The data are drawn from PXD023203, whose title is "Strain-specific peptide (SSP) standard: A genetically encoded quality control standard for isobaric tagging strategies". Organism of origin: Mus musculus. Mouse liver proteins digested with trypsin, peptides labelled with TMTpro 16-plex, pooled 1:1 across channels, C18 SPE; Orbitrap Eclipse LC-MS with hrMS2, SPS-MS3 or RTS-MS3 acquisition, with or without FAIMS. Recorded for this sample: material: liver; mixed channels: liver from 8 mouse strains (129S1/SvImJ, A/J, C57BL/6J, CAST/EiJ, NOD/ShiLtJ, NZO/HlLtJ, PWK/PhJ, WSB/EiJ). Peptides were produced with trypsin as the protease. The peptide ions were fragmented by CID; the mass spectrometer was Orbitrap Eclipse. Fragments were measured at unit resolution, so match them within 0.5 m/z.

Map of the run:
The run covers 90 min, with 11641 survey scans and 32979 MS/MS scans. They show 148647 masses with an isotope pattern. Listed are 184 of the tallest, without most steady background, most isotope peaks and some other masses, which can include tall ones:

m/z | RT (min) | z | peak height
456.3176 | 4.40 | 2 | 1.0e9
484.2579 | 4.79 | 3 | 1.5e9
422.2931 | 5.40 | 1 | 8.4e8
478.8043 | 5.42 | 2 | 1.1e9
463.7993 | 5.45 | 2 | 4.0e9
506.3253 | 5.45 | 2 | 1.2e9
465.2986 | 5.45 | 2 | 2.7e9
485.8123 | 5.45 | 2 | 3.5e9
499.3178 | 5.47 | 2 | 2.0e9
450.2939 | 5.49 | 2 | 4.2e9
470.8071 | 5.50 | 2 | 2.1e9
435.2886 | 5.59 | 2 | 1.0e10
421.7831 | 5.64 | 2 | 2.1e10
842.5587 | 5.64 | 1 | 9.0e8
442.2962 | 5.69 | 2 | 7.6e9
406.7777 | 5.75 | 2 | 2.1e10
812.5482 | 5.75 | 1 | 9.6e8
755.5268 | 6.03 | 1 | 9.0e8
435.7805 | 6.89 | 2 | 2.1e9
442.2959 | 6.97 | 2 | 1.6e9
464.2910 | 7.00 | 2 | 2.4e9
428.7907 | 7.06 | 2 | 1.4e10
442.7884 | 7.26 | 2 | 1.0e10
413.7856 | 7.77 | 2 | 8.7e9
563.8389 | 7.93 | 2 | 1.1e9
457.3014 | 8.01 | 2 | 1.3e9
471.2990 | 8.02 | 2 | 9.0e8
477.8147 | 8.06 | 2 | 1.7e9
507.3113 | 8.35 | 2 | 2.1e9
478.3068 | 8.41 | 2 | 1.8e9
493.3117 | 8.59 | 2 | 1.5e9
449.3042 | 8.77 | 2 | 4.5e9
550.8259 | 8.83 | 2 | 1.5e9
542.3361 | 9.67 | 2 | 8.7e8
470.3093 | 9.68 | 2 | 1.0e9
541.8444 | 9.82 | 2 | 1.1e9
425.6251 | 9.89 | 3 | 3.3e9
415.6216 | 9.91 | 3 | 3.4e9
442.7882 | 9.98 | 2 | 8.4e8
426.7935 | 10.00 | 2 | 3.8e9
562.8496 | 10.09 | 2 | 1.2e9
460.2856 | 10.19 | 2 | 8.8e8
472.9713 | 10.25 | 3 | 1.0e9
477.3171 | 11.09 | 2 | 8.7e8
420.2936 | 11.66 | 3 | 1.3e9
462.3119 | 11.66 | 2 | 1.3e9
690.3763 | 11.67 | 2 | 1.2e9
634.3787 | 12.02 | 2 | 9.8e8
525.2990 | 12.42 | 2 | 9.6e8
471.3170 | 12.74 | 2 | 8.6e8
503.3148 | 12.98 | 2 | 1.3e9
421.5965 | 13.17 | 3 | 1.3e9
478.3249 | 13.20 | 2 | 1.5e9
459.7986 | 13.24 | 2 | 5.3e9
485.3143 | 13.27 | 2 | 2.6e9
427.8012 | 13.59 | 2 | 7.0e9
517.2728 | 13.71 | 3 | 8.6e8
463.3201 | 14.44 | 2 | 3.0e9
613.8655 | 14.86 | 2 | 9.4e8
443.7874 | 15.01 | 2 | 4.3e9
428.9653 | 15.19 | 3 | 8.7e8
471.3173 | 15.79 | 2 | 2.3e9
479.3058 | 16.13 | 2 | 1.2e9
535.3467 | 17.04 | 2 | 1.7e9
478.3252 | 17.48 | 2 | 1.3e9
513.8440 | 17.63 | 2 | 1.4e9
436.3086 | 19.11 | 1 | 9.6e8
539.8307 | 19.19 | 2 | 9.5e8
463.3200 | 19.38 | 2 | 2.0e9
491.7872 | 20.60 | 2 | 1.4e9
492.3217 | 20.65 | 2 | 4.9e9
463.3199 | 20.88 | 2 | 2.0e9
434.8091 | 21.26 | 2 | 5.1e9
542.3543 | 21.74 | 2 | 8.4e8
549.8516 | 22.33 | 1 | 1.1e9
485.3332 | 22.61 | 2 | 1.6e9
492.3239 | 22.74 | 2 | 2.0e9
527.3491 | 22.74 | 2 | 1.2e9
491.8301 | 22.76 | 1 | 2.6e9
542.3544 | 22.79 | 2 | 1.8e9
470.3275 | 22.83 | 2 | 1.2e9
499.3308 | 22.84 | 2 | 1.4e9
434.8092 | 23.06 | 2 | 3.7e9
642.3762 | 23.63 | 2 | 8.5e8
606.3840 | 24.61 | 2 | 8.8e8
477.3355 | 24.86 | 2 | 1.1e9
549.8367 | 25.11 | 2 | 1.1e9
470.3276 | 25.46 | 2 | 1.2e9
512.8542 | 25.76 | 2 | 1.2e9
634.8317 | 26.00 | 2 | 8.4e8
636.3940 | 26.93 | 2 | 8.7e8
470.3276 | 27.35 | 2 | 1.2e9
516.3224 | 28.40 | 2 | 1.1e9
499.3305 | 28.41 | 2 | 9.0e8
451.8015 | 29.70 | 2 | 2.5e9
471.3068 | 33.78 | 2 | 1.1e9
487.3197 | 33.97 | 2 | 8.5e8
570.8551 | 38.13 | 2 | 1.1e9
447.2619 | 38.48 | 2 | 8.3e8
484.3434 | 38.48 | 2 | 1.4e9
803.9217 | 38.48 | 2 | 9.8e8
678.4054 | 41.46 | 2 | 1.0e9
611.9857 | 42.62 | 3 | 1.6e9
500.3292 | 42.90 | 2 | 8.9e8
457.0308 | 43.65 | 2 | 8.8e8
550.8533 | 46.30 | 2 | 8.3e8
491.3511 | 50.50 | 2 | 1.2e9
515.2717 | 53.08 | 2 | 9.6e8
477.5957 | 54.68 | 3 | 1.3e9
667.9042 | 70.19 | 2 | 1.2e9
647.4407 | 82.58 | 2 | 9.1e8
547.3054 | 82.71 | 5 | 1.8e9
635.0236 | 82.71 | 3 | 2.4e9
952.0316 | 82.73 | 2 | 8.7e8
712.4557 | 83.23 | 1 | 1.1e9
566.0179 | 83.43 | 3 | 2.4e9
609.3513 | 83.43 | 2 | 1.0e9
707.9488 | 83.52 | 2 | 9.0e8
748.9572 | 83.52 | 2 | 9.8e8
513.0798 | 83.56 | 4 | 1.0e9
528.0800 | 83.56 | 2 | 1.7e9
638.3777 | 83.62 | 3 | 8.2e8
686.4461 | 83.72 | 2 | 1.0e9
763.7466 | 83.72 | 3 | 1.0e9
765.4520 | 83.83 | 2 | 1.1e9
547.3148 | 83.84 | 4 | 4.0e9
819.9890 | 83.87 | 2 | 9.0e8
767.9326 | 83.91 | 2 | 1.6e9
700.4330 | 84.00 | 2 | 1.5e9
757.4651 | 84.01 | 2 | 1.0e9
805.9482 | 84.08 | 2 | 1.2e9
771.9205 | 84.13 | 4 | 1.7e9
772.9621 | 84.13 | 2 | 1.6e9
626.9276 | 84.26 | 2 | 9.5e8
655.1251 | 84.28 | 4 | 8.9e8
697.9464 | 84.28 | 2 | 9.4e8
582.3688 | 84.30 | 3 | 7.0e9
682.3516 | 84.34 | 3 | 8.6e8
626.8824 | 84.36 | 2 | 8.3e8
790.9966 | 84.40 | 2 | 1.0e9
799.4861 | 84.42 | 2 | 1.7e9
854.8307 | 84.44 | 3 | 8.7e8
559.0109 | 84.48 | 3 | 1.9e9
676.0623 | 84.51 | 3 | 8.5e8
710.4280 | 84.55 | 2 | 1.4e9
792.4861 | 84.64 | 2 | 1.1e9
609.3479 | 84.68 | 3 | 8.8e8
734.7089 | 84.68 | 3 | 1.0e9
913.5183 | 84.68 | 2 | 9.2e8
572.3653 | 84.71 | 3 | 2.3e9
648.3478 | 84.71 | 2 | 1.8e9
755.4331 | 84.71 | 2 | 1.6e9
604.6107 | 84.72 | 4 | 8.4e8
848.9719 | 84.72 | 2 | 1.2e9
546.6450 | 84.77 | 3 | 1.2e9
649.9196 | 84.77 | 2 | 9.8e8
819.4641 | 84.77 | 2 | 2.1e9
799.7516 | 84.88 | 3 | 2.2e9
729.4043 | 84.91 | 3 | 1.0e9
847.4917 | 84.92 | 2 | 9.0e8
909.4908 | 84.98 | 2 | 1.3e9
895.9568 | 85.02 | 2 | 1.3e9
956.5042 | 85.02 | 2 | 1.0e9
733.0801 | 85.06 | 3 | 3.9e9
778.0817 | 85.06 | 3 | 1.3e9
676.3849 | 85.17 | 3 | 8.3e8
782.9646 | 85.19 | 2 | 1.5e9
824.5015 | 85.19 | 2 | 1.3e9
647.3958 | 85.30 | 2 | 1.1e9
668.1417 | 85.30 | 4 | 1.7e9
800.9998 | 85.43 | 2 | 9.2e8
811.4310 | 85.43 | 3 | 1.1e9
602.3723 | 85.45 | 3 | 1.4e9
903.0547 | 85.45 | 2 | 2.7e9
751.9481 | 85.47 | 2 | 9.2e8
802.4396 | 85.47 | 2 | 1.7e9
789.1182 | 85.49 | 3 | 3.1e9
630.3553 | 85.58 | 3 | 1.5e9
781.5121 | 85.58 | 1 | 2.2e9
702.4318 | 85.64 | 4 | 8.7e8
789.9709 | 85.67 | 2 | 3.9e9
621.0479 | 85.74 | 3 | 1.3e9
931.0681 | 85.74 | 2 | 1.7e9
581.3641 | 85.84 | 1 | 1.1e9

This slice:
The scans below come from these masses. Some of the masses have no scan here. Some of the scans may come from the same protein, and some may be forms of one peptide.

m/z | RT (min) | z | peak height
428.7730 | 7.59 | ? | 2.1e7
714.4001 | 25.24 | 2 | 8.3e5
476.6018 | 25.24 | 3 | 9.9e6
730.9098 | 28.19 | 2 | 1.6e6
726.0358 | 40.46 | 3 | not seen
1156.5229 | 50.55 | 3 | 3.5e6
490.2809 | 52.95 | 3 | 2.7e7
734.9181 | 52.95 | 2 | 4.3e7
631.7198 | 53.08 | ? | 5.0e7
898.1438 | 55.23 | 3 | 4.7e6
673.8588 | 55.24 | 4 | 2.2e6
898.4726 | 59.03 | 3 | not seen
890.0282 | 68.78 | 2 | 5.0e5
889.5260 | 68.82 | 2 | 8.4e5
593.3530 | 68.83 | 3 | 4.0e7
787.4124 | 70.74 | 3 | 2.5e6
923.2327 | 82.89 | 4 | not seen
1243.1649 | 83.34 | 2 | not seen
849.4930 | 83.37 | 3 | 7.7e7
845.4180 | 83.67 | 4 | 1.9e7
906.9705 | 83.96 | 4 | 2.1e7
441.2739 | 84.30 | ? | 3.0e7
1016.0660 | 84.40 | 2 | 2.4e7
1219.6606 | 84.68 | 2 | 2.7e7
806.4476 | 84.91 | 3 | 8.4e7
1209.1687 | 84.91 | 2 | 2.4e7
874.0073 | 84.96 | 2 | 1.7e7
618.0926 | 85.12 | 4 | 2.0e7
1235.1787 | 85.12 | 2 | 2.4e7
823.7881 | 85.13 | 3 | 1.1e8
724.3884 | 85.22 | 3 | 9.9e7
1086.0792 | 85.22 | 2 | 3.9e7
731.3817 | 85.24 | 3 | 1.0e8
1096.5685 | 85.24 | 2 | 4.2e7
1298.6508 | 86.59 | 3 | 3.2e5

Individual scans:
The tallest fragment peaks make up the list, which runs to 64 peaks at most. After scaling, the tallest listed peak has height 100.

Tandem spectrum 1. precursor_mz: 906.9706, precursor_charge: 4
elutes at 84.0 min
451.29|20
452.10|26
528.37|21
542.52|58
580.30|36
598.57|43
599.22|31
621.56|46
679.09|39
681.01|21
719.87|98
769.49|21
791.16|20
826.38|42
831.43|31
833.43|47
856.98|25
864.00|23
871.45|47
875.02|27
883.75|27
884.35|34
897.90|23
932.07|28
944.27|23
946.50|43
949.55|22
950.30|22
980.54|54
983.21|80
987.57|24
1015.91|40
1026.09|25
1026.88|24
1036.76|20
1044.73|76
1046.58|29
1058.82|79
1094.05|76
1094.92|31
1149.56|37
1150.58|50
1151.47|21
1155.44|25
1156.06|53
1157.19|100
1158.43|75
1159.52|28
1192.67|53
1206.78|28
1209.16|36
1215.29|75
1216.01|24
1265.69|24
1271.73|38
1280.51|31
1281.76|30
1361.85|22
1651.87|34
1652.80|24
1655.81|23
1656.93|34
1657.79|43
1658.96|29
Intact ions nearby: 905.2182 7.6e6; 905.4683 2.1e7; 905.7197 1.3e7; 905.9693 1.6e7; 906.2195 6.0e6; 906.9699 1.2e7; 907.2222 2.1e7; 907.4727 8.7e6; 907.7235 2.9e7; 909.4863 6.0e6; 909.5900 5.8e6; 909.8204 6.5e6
Leading candidate: (+304.21)-AGVLADDHLIEVNGENVENASHEEVVEK(+304.21)
Match probability: 0.99
Alternatives: none found
From: Na(+)/H(+) exchange regulatory cofactor NHE-RF3 (Pdzk1, Q9JIL4)
Peak annotations: 451.29 [y1]; 542.52 [b8 2+]; 580.30 [y2]; 679.09 [y3]; 719.87 [b11 2+]; 769.49 [b12 2+]; 826.38 [b13 2+]; 831.43 [b6]; 864.00 [b22 3+]; 946.50 [b7]; 987.57 [y15 2+]; 1015.91 [b26 3+]; 1026.09 [b17 2+]; 1036.76 [y6]; 1044.73 [y16 2+]; 1094.05 [y17 2+]; 1155.44 [y7-H2O]; 1215.29 [y19 2+]; 1271.73 [y20 2+]; 1651.87 [b13]; 1652.80 [b13 iso1]; 1655.81 [y12-H2O]

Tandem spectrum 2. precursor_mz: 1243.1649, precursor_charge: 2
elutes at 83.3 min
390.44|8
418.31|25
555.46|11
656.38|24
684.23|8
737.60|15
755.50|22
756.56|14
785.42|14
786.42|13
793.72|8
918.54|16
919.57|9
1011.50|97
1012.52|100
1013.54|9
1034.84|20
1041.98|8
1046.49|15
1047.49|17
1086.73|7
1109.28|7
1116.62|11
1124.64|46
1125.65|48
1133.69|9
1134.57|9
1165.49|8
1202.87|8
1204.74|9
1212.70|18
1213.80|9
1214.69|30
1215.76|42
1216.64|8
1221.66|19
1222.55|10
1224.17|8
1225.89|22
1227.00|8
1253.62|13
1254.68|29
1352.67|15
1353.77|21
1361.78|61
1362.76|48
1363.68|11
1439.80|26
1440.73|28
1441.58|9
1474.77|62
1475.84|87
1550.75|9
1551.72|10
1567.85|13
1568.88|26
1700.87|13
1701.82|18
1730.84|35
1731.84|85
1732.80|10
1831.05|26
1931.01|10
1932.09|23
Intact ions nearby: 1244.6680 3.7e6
Leading candidate: (+304.21)-LHTVYQSVELPETHQMLR
Match probability: 0.99
Alternatives: none found
From: Short-chain specific acyl-CoA dehydrogenase, mitochondrial (Acads, Q07417)
Peak annotations: 390.44 [a1]; 418.31 [b1]; 555.46 [b2]; 656.38 [b3]; 684.23 [y5]; 737.60 [b4-H2O]; 755.50 [b4]; 756.56 [b4 iso1]; 785.42 [y6]; 918.54 [b5]; 919.57 [b5 iso1]; 1011.50 [y8]; 1046.49 [b6]; 1116.62 [b7-NH3]; 1124.64 [y9]; 1133.69 [b7]; 1204.74 [a8]; 1214.69 [b8-H2O]; 1215.76 [b8-NH3]; 1216.64 [b8-NH3 iso1]; 1253.62 [y10]; 1352.67 [y11]; 1361.78 [b9]; 1362.76 [b9 iso1]; 1439.80 [y12]; 1440.73 [y12 iso1]; 1474.77 [b10]; 1550.75 [y13-NH3]; 1551.72 [y13-NH3 iso1]; 1567.85 [y13]; 1700.87 [b12]; 1730.84 [y14]; 1931.01 [y16]

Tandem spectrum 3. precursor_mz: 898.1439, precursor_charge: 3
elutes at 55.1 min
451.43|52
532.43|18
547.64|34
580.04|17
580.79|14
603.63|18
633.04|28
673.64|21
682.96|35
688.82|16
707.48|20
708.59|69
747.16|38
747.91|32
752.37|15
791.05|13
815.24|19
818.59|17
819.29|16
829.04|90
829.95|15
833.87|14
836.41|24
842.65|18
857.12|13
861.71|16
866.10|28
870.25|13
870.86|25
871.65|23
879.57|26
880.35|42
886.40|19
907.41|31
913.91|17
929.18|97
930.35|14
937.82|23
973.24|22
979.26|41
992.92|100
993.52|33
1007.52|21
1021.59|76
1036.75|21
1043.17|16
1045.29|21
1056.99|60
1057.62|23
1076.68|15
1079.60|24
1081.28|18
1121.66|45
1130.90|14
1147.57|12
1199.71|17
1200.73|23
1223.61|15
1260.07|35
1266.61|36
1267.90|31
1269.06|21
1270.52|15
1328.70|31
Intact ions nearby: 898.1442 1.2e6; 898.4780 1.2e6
Leading candidate: (+304.21)-QVAGPLHSNGVEYEAQGAEK(+304.21)
Match probability: 0.99
Alternatives: none found
From: Sodium-coupled neutral amino acid transporter 4 (Slc38a4, Q8R1S9)
Peak annotations: 451.43 [y1]; 532.43 [b2]; 603.63 [b3]; 682.96 [b11 2+]; 708.59 [y4]; 818.59 [y5-H2O]; 829.04 [b13 2+]; 836.41 [y5]; 842.65 [a6]; 907.41 [y6]; 929.18 [b15 2+]; 992.92 [b16 2+]; 1007.52 [b7]; 1021.59 [b17 2+]; 1036.75 [y7]; 1056.99 [b18 2+]; 1076.68 [b8-H2O]; 1081.28 [y18 2+]; 1121.66 [b19 2+]; 1130.90 [y19 2+]; 1199.71 [y8]; 1328.70 [y9]

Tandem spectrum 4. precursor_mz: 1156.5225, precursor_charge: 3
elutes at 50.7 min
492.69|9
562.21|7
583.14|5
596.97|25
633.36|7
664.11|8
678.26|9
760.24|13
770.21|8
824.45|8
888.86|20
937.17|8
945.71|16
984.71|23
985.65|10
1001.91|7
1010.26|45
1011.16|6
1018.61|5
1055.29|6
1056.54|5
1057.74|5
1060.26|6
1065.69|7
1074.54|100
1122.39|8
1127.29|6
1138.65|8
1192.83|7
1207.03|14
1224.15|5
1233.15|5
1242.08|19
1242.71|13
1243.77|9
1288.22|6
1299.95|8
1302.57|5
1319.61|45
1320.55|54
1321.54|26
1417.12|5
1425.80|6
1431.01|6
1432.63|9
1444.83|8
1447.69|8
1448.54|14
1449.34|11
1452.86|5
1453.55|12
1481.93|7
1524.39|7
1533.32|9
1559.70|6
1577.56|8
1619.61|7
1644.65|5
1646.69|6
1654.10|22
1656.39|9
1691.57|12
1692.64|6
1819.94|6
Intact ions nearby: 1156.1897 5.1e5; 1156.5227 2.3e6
Leading candidate: (+304.21)-AADAHVDAHYYEQNEQPTGTCAACITGGNR
Match probability: 0.99
Alternatives: none found
From: Adenosine kinase (Adk, P55264)
Peak annotations: 492.69 [b7 2+]; 596.97 [b9 2+]; 633.36 [b4]; 678.26 [b10 2+]; 760.24 [b11 2+]; 770.21 [b5]; 824.45 [b12 2+]; 888.86 [b13 2+]; 945.71 [b14 2+ or y26 3+]; 1010.26 [b15 2+]; 1122.39 [b17 2+]; 1138.65 [y21 2+]; 1207.03 [y22 2+]; 1242.71 [y23 2+]; 1299.95 [y24 2+]; 1417.12 [b24-H2O 2+]; 1432.63 [y15-NH3]; 1453.55 [y27 2+]; 1533.32 [b26 2+]

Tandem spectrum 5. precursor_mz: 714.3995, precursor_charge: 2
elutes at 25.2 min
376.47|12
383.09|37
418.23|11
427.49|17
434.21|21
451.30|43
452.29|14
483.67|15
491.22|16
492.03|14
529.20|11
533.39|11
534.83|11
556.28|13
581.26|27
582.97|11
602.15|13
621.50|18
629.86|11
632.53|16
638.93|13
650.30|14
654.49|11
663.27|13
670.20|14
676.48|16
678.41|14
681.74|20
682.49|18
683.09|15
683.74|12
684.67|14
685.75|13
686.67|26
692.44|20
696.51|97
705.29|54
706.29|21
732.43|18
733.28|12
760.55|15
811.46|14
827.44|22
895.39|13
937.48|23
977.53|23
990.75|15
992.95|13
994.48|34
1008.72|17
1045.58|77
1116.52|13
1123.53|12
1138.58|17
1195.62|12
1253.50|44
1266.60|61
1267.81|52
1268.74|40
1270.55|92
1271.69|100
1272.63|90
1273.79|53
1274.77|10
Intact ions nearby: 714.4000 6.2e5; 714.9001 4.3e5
Leading candidate: (+304.21)-EVVQGIDAHR
Match probability: 0.99
Alternatives: none found
From: FGGY carbohydrate kinase domain-containing protein (Fggy, A2AJL3)
Peak annotations: 383.09 [y3]; 434.21 [b1]; 533.39 [b2]; 632.53 [b3]; 650.30 [y6-H2O]; 705.29 [p-H2O 2+]; 732.43 [a4]; 760.55 [b4]; 895.39 [y8]; 994.48 [y9]; 1045.58 [b7]; 1116.52 [b8]; 1253.50 [b9]

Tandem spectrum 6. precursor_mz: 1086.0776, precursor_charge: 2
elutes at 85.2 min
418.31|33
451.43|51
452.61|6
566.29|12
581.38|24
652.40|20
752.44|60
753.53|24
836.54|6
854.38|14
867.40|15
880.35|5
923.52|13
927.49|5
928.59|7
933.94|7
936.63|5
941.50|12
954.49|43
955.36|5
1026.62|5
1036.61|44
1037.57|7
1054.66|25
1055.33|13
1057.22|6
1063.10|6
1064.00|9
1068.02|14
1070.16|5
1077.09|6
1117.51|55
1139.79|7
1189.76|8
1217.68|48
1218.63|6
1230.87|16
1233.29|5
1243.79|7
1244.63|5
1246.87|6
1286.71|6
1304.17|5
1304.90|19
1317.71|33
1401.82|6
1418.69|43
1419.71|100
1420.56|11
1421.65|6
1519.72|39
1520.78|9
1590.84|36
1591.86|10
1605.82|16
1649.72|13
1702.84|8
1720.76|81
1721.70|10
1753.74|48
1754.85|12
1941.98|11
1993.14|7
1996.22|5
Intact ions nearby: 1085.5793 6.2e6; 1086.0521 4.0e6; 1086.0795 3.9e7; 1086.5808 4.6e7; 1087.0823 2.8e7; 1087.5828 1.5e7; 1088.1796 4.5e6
Leading candidate: (+304.21)-LYATTSLYSDWDK(+304.21)
Match probability: 0.99
Alternatives: none found
From: Selenium-binding protein 2 (Selenbp2, Q63836)
Peak annotations: 418.31 [b1]; 451.43 [y1]; 452.61 [y1 iso1]; 566.29 [y2]; 581.38 [b2]; 652.40 [b3]; 752.44 [y3]; 836.54 [b5-H2O]; 854.38 [b5]; 867.40 [y4]; 923.52 [b6-H2O]; 936.63 [y5-H2O]; 941.50 [b6]; 954.49 [y5]; 955.36 [y5 iso1]; 1026.62 [a7]; 1036.61 [b7-H2O]; 1037.57 [b7-H2O iso1]; 1054.66 [b7]; 1077.09 [p-H2O 2+]; 1117.51 [y6]; 1189.76 [a8]; 1217.68 [b8]; 1218.63 [b8 iso1]; 1286.71 [b9-H2O]; 1304.90 [b9]; 1317.71 [y8]; 1418.69 [y9]; 1419.71 [b10]; 1420.56 [b10 iso1]; 1519.72 [y10]; 1520.78 [y10 iso1]; 1590.84 [y11]; 1591.86 [y11 iso1]; 1605.82 [b11]; 1702.84 [b12-H2O]; 1720.76 [b12]; 1721.70 [b12 iso1]; 1753.74 [y12]; 1754.85 [y12 iso1]

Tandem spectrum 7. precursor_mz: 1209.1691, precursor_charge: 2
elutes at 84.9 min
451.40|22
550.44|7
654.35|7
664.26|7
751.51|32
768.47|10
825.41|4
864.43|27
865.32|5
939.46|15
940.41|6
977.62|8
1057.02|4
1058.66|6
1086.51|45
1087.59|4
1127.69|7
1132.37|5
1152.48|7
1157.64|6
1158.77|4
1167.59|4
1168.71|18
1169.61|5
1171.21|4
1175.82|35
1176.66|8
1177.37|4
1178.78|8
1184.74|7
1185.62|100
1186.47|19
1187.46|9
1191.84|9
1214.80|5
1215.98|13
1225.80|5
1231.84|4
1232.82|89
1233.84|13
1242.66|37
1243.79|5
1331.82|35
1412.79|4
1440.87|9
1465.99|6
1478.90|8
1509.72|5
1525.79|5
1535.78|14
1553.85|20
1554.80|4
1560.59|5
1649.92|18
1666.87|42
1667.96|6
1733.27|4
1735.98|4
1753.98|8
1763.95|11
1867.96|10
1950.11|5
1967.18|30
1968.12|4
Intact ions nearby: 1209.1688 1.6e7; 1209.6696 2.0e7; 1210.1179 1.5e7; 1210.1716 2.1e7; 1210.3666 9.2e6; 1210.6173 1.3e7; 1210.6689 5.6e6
Leading candidate: (+304.21)-GYENGNFVGPTIISNVK(+304.21)
Match probability: 0.99
Alternatives: none found
From: Methylmalonate-semialdehyde/malonate-semialdehyde dehydrogenase [acylating], mitochondrial (Aldh6a1, Q9EQ20)
Peak annotations: 451.40 [y1]; 550.44 [y2]; 654.35 [b3]; 751.51 [y4]; 768.47 [b4]; 825.41 [b5]; 864.43 [y5]; 865.32 [y5 iso1]; 939.46 [b6]; 940.41 [b6 iso1]; 977.62 [y6]; 1058.66 [a7]; 1086.51 [b7]; 1087.59 [b7 iso1]; 1167.59 [b8-H2O]; 1168.71 [b8-NH3]; 1169.61 [b8-NH3 iso1]; 1175.82 [y8]; 1176.66 [y8 iso1]; 1185.62 [b8]; 1186.47 [b8 iso1]; 1214.80 [y9-H2O]; 1232.82 [y9]; 1233.84 [y9 iso1]; 1242.66 [b9]; 1243.79 [b9 iso1]; 1331.82 [y10]; 1412.79 [a11]; 1440.87 [b11]; 1478.90 [y11]; 1525.79 [a12]; 1535.78 [b12-H2O]; 1553.85 [b12]; 1554.80 [b12 iso1]; 1649.92 [y13 or b13-NH3]; 1666.87 [b13]; 1667.96 [b13 iso1]; 1735.98 [b14-H2O]; 1753.98 [b14]; 1763.95 [y14]; 1867.96 [b15]; 1950.11 [b16-NH3]; 1967.18 [b16]; 1968.12 [b16 iso1]

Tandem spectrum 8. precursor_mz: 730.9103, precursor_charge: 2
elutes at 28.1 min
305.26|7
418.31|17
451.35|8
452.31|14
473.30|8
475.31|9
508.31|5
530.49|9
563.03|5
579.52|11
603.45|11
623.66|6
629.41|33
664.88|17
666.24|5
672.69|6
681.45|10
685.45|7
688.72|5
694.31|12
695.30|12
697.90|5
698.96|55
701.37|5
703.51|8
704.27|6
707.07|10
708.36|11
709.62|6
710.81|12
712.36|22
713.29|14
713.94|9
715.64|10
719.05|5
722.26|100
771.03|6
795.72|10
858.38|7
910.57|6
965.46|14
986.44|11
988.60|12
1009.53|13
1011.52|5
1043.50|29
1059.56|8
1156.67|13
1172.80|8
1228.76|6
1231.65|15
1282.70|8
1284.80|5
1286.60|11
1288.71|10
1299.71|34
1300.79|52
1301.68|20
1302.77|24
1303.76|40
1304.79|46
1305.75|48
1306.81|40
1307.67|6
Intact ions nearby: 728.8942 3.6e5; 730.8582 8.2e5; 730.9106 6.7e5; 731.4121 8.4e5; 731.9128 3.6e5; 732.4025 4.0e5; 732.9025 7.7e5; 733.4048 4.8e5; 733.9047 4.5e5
Leading candidate: (+304.21)-LGQEQQALNR
Match probability: 0.99
Alternatives: none found
From: Cingulin (Cgn, P59242)
Peak annotations: 418.31 [b1]; 473.30 [y4]; 475.31 [b2]; 603.45 [b3]; 712.36 [y6-NH3]; 722.26 [p-H2O 2+]; 858.38 [y7]; 986.44 [y8]; 988.60 [b6]; 1043.50 [y9]; 1059.56 [b7]; 1172.80 [b8]; 1286.60 [b9]

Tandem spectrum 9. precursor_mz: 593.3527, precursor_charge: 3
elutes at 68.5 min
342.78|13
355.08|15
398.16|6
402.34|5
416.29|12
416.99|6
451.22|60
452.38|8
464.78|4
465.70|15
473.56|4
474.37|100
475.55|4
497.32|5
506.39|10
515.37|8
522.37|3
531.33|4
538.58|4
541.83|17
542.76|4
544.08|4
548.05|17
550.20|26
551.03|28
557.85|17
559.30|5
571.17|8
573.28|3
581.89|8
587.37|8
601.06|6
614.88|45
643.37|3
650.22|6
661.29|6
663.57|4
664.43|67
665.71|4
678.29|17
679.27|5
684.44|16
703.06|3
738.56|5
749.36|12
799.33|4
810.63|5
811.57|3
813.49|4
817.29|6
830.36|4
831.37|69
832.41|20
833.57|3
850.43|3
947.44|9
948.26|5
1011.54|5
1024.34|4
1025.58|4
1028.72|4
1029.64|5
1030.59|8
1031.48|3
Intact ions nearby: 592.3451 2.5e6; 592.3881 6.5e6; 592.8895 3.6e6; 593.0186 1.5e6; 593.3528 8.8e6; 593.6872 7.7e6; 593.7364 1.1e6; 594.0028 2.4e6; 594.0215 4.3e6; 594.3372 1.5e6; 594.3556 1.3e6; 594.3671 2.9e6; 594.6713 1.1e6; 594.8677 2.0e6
Leading candidate: (+304.21)-EHLFPTAQVK(+304.21)
Match probability: 0.99
Alternatives: none found
From: Short-chain specific acyl-CoA dehydrogenase, mitochondrial (Acads, Q07417)
Peak annotations: 342.78 [b3 2+]; 416.29 [b4 2+]; 451.22 [y1]; 452.38 [y1 iso1]; 464.78 [b5 2+]; 465.70 [y6-NH3 2+ or y6-H2O 2+]; 474.37 [y6 2+]; 506.39 [b6-H2O 2+]; 515.37 [b6 2+]; 541.83 [b7-H2O 2+]; 548.05 [y7 2+]; 550.20 [y2]; 551.03 [b7 2+]; 571.17 [b2]; 614.88 [b8 2+]; 661.29 [y3-NH3]; 664.43 [b9 2+]; 678.29 [y3]; 679.27 [y3 iso1]; 684.44 [b3]; 749.36 [y4]; 831.37 [b4]; 832.41 [b4 iso1]; 850.43 [y5]; 947.44 [y6]; 948.26 [y6 iso1]

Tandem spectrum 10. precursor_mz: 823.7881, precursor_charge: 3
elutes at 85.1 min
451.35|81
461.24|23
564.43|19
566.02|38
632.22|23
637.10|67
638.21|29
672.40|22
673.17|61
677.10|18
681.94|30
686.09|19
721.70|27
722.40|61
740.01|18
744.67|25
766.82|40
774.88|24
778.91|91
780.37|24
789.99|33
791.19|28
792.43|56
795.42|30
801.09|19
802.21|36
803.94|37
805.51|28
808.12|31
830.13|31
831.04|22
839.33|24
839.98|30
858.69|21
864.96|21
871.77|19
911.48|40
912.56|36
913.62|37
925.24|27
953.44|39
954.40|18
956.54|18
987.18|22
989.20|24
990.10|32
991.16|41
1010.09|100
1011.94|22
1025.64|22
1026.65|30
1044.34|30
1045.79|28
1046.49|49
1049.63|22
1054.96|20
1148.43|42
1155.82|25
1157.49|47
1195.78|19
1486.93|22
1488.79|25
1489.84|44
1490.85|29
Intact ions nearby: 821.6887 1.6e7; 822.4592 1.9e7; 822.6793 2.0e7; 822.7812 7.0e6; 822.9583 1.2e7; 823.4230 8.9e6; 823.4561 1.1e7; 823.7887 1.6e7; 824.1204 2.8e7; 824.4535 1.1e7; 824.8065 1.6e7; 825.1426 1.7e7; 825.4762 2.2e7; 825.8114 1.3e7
Leading candidate: (+304.21)-EGSVMLQVDVDTVNGGLK(+304.21)
Match probability: 0.99
Alternatives: none found
From: Selenium-binding protein 2 (Selenbp2, Q63836)
Peak annotations: 451.35 [y1]; 564.43 [y2]; 632.22 [b9 2+]; 677.10 [b4]; 681.94 [b10 2+]; 774.88 [y12 2+]; 789.99 [b12 2+]; 792.43 [y5]; 808.12 [b5]; 839.33 [b13 2+]; 925.24 [b15 2+]; 953.44 [b16 2+]; 990.10 [y16 2+]; 1010.09 [b17 2+]; 1049.63 [b7]; 1148.43 [b8]

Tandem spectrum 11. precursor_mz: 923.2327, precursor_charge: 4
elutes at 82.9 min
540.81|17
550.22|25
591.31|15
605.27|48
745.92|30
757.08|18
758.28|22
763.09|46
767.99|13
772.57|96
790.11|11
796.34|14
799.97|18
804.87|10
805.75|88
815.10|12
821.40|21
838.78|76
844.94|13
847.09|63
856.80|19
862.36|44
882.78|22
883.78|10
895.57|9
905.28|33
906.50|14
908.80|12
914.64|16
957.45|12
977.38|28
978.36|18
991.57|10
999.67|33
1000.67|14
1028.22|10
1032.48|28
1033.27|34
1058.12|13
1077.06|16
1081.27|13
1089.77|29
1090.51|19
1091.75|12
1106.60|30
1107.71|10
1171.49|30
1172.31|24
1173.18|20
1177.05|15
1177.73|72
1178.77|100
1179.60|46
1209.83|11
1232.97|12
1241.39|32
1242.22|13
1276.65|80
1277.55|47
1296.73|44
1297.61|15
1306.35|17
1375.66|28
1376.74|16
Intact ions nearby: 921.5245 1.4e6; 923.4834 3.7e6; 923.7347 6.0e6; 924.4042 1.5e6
Leading candidate: (+304.21)-K(+304.21)LTEEPLASDAANDNHVVAEGVTEESLSR
Match probability: 0.99
Alternatives: none found
From: Tetratricopeptide repeat protein 39C (Ttc39c, Q8VE09)
Peak annotations: 540.81 [b4 2+]; 591.31 [y5]; 605.27 [b5 2+]; 745.92 [b8 2+]; 757.08 [y14 2+]; 772.57 [b16 3+]; 805.75 [b17 3+]; 821.40 [y7]; 838.78 [b18 3+]; 847.09 [b10 2+]; 882.78 [b11 2+]; 905.28 [b20 3+]; 957.45 [b22 3+]; 977.38 [y9]; 978.36 [y9 iso1]; 999.67 [y19 2+]; 1032.48 [b14 2+]; 1089.77 [b15 2+]; 1106.60 [y10]; 1107.71 [y10 iso1]; 1177.73 [y11]; 1209.83 [b5]; 1241.39 [y24 2+]; 1276.65 [y12]; 1277.55 [y12 iso1]; 1375.66 [y13]; 1376.74 [y13 iso1]

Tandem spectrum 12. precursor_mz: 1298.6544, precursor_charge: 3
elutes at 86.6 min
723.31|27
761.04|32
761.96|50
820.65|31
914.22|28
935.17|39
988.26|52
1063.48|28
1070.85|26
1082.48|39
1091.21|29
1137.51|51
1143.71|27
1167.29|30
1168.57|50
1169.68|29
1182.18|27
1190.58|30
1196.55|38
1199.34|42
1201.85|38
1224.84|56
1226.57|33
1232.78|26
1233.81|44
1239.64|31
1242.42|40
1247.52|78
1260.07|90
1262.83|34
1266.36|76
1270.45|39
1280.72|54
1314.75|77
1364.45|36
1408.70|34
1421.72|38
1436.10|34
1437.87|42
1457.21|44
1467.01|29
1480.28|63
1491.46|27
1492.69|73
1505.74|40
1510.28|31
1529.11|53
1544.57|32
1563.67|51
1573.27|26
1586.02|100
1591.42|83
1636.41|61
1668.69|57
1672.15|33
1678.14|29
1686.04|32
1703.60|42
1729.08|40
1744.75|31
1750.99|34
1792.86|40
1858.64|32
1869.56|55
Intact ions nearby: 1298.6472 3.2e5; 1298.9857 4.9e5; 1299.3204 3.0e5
Leading candidate: (+304.21)-SMPEADFSSWTPLEFLVETFHDWITGNK(+304.21) selected as M+1
Match probability: 0.99
Alternatives: none found
From: Dihydropteridine reductase (Qdpr, Q8BVI4)
Peak annotations: 723.31 [y4]; 1063.48 [b16-H2O 2+ or b16-NH3 2+]; 1070.85 [y15 2+]; 1082.48 [b7]; 1137.51 [y7]; 1226.57 [y18 2+]; 1421.72 [y9]; 1436.10 [b22 2+]; 1529.11 [b23 2+]; 1573.27 [y24 2+]; 1586.02 [b24 2+]; 1636.41 [b25 2+]; 1686.04 [y26 2+]; 1750.99 [y12]

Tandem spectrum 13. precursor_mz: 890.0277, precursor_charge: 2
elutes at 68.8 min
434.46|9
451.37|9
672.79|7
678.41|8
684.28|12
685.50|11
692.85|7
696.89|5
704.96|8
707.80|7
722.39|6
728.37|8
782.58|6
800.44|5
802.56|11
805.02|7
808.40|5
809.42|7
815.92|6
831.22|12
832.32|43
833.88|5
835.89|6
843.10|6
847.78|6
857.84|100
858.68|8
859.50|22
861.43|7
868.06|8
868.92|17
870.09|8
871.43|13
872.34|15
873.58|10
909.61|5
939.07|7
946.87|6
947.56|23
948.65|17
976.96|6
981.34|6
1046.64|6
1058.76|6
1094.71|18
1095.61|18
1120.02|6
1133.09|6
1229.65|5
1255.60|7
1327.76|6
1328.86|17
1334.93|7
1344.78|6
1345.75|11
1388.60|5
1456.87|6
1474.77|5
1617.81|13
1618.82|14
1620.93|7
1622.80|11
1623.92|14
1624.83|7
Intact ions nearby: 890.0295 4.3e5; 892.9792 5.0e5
Leading candidate: (+304.21)-EHLFPTAQVK(+304.21) selected as M+1
Match probability: 0.95
Alternatives: none found
From: Short-chain specific acyl-CoA dehydrogenase, mitochondrial (Acads, Q07417)
Peak annotations: 434.46 [b1]; 451.37 [y1]; 678.41 [y3]; 684.28 [b3]; 831.22 [b4]; 947.56 [y6]; 948.65 [y6 iso1]; 1094.71 [y7]; 1344.78 [y9]

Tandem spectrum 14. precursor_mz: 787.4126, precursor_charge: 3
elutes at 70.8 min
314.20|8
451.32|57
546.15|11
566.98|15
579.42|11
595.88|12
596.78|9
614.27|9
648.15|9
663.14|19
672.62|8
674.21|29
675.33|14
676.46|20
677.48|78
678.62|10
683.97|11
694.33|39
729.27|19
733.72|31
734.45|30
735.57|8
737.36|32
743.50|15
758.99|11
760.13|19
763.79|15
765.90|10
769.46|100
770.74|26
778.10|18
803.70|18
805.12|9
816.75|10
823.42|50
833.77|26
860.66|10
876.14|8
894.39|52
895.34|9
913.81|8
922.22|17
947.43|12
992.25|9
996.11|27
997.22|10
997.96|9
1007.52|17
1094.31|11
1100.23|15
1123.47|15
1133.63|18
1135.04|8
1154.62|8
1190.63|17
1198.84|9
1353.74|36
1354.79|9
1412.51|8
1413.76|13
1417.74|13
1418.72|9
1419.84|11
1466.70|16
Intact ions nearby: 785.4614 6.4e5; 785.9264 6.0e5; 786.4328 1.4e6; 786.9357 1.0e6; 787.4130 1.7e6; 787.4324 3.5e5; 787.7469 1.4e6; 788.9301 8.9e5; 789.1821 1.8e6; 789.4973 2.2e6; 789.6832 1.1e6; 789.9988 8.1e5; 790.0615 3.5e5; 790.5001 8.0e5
Leading candidate: (+304.21)-AGLEQGSDAGYLAES(+27.99)QK(+304.21)
Match probability: 0.90
Alternatives: none found
From: Trifunctional enzyme subunit alpha, mitochondrial (Hadha, Q8BMS1)
Peak annotations: 451.32 [y1]; 546.15 [b3]; 579.42 [y2]; 595.88 [b10 2+]; 614.27 [y8 2+]; 676.46 [y3-H2O]; 677.48 [b11 2+]; 694.33 [y3]; 733.72 [b12 2+]; 769.46 [b13 2+]; 823.42 [y4]; 833.77 [b14 2+]; 860.66 [b6]; 894.39 [y5]; 895.34 [y5 iso1]; 947.43 [b7]; 1007.52 [y6]; 1133.63 [b9]; 1190.63 [b10]; 1353.74 [b11]; 1354.79 [b11 iso1]; 1413.76 [y10]; 1466.70 [b12]

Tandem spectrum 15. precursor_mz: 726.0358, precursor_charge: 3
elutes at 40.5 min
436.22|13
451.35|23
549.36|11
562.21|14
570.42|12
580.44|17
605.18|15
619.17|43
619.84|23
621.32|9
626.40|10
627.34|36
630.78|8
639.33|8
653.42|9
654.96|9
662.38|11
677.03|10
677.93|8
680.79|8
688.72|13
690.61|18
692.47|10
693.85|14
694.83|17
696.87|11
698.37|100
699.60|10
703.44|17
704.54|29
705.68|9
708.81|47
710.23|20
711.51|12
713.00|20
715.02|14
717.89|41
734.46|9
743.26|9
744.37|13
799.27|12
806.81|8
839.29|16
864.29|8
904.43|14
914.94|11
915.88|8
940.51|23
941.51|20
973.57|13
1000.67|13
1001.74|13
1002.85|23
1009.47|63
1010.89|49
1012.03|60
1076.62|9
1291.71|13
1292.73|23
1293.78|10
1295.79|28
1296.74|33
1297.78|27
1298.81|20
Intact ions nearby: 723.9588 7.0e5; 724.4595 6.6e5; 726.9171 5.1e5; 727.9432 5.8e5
Leading candidate: no reliable match

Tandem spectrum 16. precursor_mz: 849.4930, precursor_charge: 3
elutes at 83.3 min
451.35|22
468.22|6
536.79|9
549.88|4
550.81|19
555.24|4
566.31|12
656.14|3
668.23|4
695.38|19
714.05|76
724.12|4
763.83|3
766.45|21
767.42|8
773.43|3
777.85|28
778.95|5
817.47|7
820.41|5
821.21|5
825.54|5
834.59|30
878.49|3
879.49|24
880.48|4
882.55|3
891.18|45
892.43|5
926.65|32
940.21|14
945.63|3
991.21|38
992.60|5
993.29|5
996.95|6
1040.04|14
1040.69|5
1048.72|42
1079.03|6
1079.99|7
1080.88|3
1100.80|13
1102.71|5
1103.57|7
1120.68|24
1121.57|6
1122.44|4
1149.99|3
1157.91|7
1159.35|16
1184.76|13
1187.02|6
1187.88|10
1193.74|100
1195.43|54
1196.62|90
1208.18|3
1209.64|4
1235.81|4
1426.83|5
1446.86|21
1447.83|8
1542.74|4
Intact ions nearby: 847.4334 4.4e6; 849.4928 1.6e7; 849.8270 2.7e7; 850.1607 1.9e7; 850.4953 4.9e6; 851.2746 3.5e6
Leading candidate: (+304.21)-YSLK(+304.21)PNDQILAEDK(+304.21)
Match probability: 0.99
Alternatives: none found
From: Adenosine kinase (Adk, P55264)
Peak annotations: 451.35 [y1]; 468.22 [b1]; 550.81 [b4 2+]; 555.24 [b2]; 566.31 [y2]; 695.38 [y3]; 714.05 [b7 2+]; 724.12 [y10 2+]; 766.45 [y4]; 767.42 [y4 iso1]; 777.85 [b8 2+]; 825.54 [b9-H2O 2+]; 834.59 [b9 2+]; 879.49 [y5]; 880.48 [y5 iso1]; 891.18 [b10 2+]; 926.65 [b11 2+]; 940.21 [y11 2+]; 991.21 [b12 2+]; 992.60 [y6]; 1040.04 [y13 2+ or b13-NH3 2+]; 1048.72 [b13 2+]; 1100.80 [b4]; 1102.71 [y7-H2O]; 1120.68 [y7]; 1121.57 [y7 iso1]; 1235.81 [y8]; 1426.83 [b7]; 1446.86 [y10]; 1447.83 [y10 iso1]

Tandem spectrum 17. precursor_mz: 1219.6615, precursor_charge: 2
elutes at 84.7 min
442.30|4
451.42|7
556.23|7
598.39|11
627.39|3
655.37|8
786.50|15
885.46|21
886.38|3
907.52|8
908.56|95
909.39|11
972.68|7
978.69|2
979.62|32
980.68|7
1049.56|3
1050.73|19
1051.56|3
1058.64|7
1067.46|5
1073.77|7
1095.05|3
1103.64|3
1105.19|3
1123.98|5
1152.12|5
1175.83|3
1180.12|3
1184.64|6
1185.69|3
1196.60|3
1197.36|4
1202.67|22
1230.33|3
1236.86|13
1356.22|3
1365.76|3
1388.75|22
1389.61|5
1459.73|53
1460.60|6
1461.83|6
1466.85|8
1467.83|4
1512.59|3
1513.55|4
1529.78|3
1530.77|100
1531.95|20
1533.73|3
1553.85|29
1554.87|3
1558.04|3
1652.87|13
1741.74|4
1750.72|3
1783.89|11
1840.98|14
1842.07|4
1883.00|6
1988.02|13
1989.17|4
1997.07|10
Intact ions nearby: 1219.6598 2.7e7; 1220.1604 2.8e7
Leading candidate: (+304.21)-HNVMVSTEWAAPNVFK(+304.21)
Match probability: 0.99
Alternatives: none found
From: Selenium-binding protein 2 (Selenbp2, Q63836) (or a close relative)
Peak annotations: 442.30 [b1]; 451.42 [y1]; 556.23 [b2]; 598.39 [y2]; 627.39 [a3]; 655.37 [b3]; 786.50 [b4]; 885.46 [b5]; 886.38 [b5 iso1]; 908.56 [y5]; 909.39 [y5 iso1]; 972.68 [b6]; 979.62 [y6]; 980.68 [y6 iso1]; 1050.73 [y7]; 1051.56 [y7 iso1]; 1184.64 [b8-H2O]; 1202.67 [b8]; 1236.86 [y8]; 1365.76 [y9]; 1388.75 [b9]; 1389.61 [b9 iso1]; 1459.73 [b10]; 1460.60 [b10 iso1]; 1466.85 [y10]; 1467.83 [y10 iso1]; 1530.77 [b11]; 1531.95 [b11 iso1]; 1553.85 [y11]; 1554.87 [y11 iso1]; 1652.87 [y12]; 1783.89 [y13]; 1840.98 [b14]; 1842.07 [b14 iso1]; 1883.00 [y14]; 1988.02 [b15]; 1989.17 [b15 iso1]; 1997.07 [y15]

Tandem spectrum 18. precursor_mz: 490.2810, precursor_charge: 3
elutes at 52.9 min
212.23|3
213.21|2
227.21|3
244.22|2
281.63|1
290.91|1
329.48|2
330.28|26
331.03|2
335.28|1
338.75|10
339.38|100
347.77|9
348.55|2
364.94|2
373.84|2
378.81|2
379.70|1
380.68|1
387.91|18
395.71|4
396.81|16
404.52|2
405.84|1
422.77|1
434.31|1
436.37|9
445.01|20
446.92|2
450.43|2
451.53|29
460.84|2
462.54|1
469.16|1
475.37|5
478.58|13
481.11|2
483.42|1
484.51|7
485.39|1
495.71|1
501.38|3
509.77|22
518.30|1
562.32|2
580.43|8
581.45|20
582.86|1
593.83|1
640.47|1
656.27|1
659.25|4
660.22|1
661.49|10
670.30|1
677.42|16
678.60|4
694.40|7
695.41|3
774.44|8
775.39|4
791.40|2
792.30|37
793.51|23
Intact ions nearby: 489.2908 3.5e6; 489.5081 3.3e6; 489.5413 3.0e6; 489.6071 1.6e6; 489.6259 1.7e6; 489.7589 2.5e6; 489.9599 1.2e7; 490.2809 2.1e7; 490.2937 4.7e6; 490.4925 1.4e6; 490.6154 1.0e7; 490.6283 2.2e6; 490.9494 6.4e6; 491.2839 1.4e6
Leading candidate: (+304.21)-EFPNPEK(+304.21)
Match probability: 0.99
Alternatives: none found
From: Cytochrome P450 2C50 (Cyp2c50, Q91X77) (or a close relative)
Peak annotations: 339.38 [y3 2+]; 445.01 [y5 2+]; 451.53 [y1]; 484.51 [p-H2O 3+]; 580.43 [y2]; 581.45 [b2]; 677.42 [y3]; 791.40 [y4]; 792.30 [b4]

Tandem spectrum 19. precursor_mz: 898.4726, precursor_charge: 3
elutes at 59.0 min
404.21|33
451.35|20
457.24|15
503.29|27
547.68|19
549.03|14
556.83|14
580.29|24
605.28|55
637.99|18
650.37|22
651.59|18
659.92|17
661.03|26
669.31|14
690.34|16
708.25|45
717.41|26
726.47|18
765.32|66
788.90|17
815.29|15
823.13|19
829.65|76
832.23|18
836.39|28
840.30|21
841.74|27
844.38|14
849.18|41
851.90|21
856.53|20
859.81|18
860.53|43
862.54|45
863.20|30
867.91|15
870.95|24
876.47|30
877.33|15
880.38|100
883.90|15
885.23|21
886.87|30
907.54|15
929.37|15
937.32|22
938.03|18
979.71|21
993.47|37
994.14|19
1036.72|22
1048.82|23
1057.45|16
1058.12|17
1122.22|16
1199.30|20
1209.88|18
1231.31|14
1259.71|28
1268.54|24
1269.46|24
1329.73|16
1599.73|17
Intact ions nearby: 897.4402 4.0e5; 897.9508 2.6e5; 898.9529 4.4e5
Relative to scan 3, the neutral mass is about 0.99 Da heavier. Shared peaks include scan 3's b15 2+, b18 2+, y1, y4, y5 and y6.
Leading candidate: (+304.21)-QVAGPLHSN(+0.98)GVEYEAQGAEK(+304.21)
Match probability: 0.95
Alternatives: none found
From: Sodium-coupled neutral amino acid transporter 4 (Slc38a4, Q8R1S9)
Peak annotations: 451.35 [y1]; 547.68 [b8 2+]; 580.29 [y2]; 605.28 [b9 2+]; 690.34 [y4-H2O]; 708.25 [y4]; 829.65 [b13 2+]; 836.39 [y5]; 844.38 [y13 2+]; 907.54 [y6]; 929.37 [b15 2+]; 993.47 [b16 2+]; 1057.45 [b18 2+]; 1122.22 [b19 2+ or y19-H2O 2+]; 1599.73 [y12]

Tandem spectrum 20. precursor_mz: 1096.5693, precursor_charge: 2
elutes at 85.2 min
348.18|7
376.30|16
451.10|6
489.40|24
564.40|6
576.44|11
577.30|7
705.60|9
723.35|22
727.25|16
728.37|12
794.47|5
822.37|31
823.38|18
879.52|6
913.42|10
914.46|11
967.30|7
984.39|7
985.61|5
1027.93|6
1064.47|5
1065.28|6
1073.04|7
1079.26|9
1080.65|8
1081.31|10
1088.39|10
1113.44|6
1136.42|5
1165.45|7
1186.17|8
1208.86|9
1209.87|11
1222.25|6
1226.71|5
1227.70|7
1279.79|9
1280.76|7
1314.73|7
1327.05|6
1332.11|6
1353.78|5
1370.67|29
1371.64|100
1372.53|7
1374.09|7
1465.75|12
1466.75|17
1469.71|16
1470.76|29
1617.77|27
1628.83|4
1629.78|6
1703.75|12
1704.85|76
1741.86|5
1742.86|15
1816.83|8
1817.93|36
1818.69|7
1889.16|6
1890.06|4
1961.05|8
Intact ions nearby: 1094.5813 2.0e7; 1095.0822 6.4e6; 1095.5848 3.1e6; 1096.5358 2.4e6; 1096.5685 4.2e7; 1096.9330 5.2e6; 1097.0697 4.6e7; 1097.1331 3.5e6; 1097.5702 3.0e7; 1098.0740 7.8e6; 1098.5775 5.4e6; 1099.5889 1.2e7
Leading candidate: (+304.21)-AISFVGSNQAGEYIFER
Match probability: 0.99
Alternatives: none found
From: Methylmalonate-semialdehyde/malonate-semialdehyde dehydrogenase [acylating], mitochondrial (Aldh6a1, Q9EQ20)
Peak annotations: 348.18 [a1]; 376.30 [b1]; 451.10 [y3]; 489.40 [b2]; 564.40 [y4]; 576.44 [b3]; 705.60 [b4-H2O]; 723.35 [b4]; 727.25 [y5]; 794.47 [a5]; 822.37 [b5]; 823.38 [b5 iso1]; 879.52 [b6]; 913.42 [y7]; 967.30 [y8-NH3]; 984.39 [y8]; 1080.65 [b8]; 1088.39 [p-NH3 2+]; 1208.86 [b9]; 1226.71 [y10]; 1279.79 [b10]; 1280.76 [b10 iso1]; 1353.78 [y12-NH3]; 1370.67 [y12]; 1465.75 [b12]; 1469.71 [y13]; 1628.83 [b13]; 1703.75 [y15]; 1741.86 [b14]; 1816.83 [y16]; 1889.16 [b15]; 1890.06 [b15 iso1]

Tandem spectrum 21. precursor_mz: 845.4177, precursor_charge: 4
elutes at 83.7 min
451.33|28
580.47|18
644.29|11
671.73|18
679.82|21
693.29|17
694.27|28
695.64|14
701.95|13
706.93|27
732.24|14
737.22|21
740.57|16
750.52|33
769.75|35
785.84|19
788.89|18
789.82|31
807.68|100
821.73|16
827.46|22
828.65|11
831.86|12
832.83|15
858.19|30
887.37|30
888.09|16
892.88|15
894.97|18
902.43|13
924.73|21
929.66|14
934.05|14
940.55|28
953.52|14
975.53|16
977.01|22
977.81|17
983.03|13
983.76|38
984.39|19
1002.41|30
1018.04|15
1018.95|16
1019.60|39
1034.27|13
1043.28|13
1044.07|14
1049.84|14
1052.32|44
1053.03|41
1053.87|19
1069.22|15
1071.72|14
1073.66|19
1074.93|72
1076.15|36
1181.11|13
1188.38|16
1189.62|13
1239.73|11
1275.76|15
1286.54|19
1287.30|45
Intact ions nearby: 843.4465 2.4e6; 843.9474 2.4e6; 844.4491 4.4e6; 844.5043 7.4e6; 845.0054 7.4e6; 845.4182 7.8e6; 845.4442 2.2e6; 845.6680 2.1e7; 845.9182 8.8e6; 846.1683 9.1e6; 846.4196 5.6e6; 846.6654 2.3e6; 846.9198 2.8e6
Leading candidate: (+304.21)-QGGFLPGGGSLHSAMTPHGPDADC(+57.02)FEK(+304.21)
Match probability: 0.99
Alternatives: none found
From: Homogentisate 1,2-dioxygenase (Hgd, O09173)
Peak annotations: 451.33 [y1]; 671.73 [y9 2+]; 694.27 [b4]; 706.93 [b12 2+]; 750.52 [b13 2+]; 769.75 [b21 3+]; 785.84 [b14 2+]; 788.89 [y11 2+]; 887.37 [y4]; 892.88 [b16-H2O 2+]; 902.43 [b16 2+]; 940.55 [y14 2+]; 983.76 [y15 2+]; 1002.41 [y5]; 1018.95 [b18 2+]; 1052.32 [y16 2+]; 1181.11 [y19 2+]; 1188.38 [y7]; 1275.76 [b11]; 1286.54 [y22 2+]

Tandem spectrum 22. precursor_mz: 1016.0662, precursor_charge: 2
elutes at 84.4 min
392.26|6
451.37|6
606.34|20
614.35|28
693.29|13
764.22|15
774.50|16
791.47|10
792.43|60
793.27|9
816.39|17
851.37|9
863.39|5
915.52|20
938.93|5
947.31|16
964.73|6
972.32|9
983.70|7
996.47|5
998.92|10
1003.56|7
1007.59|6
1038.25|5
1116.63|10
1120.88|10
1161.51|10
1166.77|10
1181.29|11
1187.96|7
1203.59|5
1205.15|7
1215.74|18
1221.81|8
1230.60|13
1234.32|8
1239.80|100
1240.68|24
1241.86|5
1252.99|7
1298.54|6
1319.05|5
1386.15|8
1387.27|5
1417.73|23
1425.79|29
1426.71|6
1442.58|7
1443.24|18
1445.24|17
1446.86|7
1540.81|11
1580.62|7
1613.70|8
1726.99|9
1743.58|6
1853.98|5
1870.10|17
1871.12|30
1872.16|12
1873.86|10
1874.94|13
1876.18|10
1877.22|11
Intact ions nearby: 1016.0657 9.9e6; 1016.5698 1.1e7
Leading candidate: (+304.21)-SVDSVPNLVSDYK(+304.21)
Match probability: 0.99
Alternatives: none found
From: All-trans-retinol dehydrogenase [NAD(+)] ADH4 (Adh4, Q9QYY9)
Peak annotations: 392.26 [b1]; 451.37 [y1]; 606.34 [b3]; 614.35 [y2]; 693.29 [b4]; 774.50 [b5-H2O]; 792.43 [b5]; 793.27 [b5 iso1]; 816.39 [y4]; 915.52 [y5]; 1003.56 [b7]; 1116.63 [b8]; 1215.74 [b9]; 1221.81 [y8-H2O]; 1239.80 [y8]; 1240.68 [y8 iso1]; 1417.73 [b11]; 1425.79 [y10]; 1426.71 [y10 iso1]; 1540.81 [y11]

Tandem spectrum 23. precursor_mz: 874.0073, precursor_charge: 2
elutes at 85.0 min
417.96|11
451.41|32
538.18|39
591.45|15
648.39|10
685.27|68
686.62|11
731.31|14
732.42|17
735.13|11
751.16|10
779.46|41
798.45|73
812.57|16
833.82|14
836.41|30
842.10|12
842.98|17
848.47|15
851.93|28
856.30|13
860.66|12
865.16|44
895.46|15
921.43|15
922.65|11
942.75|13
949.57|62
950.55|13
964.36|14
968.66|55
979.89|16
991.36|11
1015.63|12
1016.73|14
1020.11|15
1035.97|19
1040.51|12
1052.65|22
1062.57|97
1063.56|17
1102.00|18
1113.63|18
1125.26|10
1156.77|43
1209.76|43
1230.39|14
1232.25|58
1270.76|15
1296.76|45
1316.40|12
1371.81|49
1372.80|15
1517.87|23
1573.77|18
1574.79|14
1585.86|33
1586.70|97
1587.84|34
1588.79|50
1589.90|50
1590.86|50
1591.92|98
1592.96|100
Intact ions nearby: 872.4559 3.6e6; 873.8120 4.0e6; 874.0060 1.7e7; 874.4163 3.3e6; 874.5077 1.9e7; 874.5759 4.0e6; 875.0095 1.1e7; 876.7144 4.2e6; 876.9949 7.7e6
Leading candidate: (+304.21)-ATNGMGIIFSK(+304.21)
Match probability: 0.99
Alternatives: none found
From: Cytochrome P450 2C50 (Cyp2c50, Q91X77)
Peak annotations: 451.41 [y1]; 591.45 [b3]; 648.39 [b4]; 685.27 [y3]; 686.62 [y10 2+]; 779.46 [b5]; 798.45 [y4]; 836.41 [b6]; 865.16 [p-H2O 2+]; 949.57 [b7]; 950.55 [b7 iso1]; 968.66 [y6]; 1062.57 [b8]; 1063.56 [b8 iso1]; 1156.77 [y8]; 1209.76 [b9]; 1270.76 [y9]; 1296.76 [b10]; 1371.81 [y10]; 1372.80 [y10 iso1]

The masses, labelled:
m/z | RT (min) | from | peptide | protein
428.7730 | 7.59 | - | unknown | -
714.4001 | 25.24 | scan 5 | (+304.21)-EVVQGIDAHR | Fggy
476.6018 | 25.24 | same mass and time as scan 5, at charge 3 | (+304.21)-EVVQGIDAHR | Fggy
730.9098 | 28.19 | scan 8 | (+304.21)-LGQEQQALNR | Cgn
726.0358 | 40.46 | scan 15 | unknown | -
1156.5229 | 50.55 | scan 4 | (+304.21)-AADAHVDAHYYEQNEQPTGTCAACITGGNR | Adk
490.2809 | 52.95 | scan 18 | (+304.21)-EFPNPEK(+304.21) | Cyp2c50 (or a close relative)
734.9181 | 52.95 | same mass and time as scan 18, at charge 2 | (+304.21)-EFPNPEK(+304.21) | Cyp2c50 (or a close relative)
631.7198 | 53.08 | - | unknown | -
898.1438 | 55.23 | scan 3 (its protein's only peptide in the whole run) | (+304.21)-QVAGPLHSNGVEYEAQGAEK(+304.21) | Slc38a4 (rests on one peptide)
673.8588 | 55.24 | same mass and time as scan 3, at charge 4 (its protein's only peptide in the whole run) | (+304.21)-QVAGPLHSNGVEYEAQGAEK(+304.21) | Slc38a4 (rests on one peptide)
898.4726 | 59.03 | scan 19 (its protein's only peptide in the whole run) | (+304.21)-QVAGPLHSN(+0.98)GVEYEAQGAEK(+304.21) | Slc38a4 (rests on one peptide)
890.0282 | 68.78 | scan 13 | (+304.21)-EHLFPTAQVK(+304.21) selected as M+1 | Acads
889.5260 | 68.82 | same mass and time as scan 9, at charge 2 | (+304.21)-EHLFPTAQVK(+304.21) | Acads
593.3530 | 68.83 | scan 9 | (+304.21)-EHLFPTAQVK(+304.21) | Acads
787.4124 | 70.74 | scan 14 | (+304.21)-AGLEQGSDAGYLAES(+27.99)QK(+304.21) | Hadha
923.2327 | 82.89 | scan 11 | (+304.21)-K(+304.21)LTEEPLASDAANDNHVVAEGVTEESLSR | Ttc39c
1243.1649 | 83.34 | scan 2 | (+304.21)-LHTVYQSVELPETHQMLR | Acads
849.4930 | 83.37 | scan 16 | (+304.21)-YSLK(+304.21)PNDQILAEDK(+304.21) | Adk
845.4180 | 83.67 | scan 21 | (+304.21)-QGGFLPGGGSLHSAMTPHGPDADC(+57.02)FEK(+304.21) | Hgd
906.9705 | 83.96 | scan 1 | (+304.21)-AGVLADDHLIEVNGENVENASHEEVVEK(+304.21) | Pdzk1
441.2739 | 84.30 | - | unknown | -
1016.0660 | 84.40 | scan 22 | (+304.21)-SVDSVPNLVSDYK(+304.21) | Adh4
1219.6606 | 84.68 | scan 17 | (+304.21)-HNVMVSTEWAAPNVFK(+304.21) | Selenbp2 (or a close relative)
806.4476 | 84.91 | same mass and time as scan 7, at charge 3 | (+304.21)-GYENGNFVGPTIISNVK(+304.21) | Aldh6a1
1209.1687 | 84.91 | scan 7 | (+304.21)-GYENGNFVGPTIISNVK(+304.21) | Aldh6a1
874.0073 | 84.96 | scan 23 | (+304.21)-ATNGMGIIFSK(+304.21) | Cyp2c50
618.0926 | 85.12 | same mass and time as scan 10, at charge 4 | (+304.21)-EGSVMLQVDVDTVNGGLK(+304.21) | Selenbp2
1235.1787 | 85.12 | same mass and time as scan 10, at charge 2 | (+304.21)-EGSVMLQVDVDTVNGGLK(+304.21) | Selenbp2
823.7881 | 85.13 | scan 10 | (+304.21)-EGSVMLQVDVDTVNGGLK(+304.21) | Selenbp2
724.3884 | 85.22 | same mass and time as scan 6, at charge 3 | (+304.21)-LYATTSLYSDWDK(+304.21) | Selenbp2
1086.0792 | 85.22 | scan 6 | (+304.21)-LYATTSLYSDWDK(+304.21) | Selenbp2
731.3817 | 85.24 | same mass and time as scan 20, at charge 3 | (+304.21)-AISFVGSNQAGEYIFER | Aldh6a1
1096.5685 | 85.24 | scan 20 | (+304.21)-AISFVGSNQAGEYIFER | Aldh6a1
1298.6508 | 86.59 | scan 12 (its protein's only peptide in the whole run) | (+304.21)-SMPEADFSSWTPLEFLVETFHDWITGNK(+304.21) selected as M+1 | Qdpr (rests on one peptide)

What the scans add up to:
- Scans 2, 9 and 13: 2 peptides of Short-chain specific acyl-CoA dehydrogenase, mitochondrial (Acads, Q07417). These scans cover residues 25-42 and 63-72 of its 412 residues.
- Scans 4 and 16: 2 peptides of Adenosine kinase (Adk, P55264). These scans cover residues 47-60 and 119-148 of its 361 residues.
- Scans 6, 10 and 17: 3 peptides of Selenium-binding protein 2 (Selenbp2, Q63836). These scans cover residues 196-211, 399-411 and 420-437 of its 472 residues. 1 of the peptides could also come from a close relative.
- Scans 7 and 20: 2 peptides of Methylmalonate-semialdehyde/malonate-semialdehyde dehydrogenase [acylating], mitochondrial (Aldh6a1, Q9EQ20). These scans cover residues 256-272 and 392-408 of its 535 residues.
- Scans 18 and 23: 2 peptides of Cytochrome P450 2C50 (Cyp2c50, Q91X77). These scans cover residues 106-116 and 400-406 of its 490 residues. 1 of the peptides could also come from a close relative.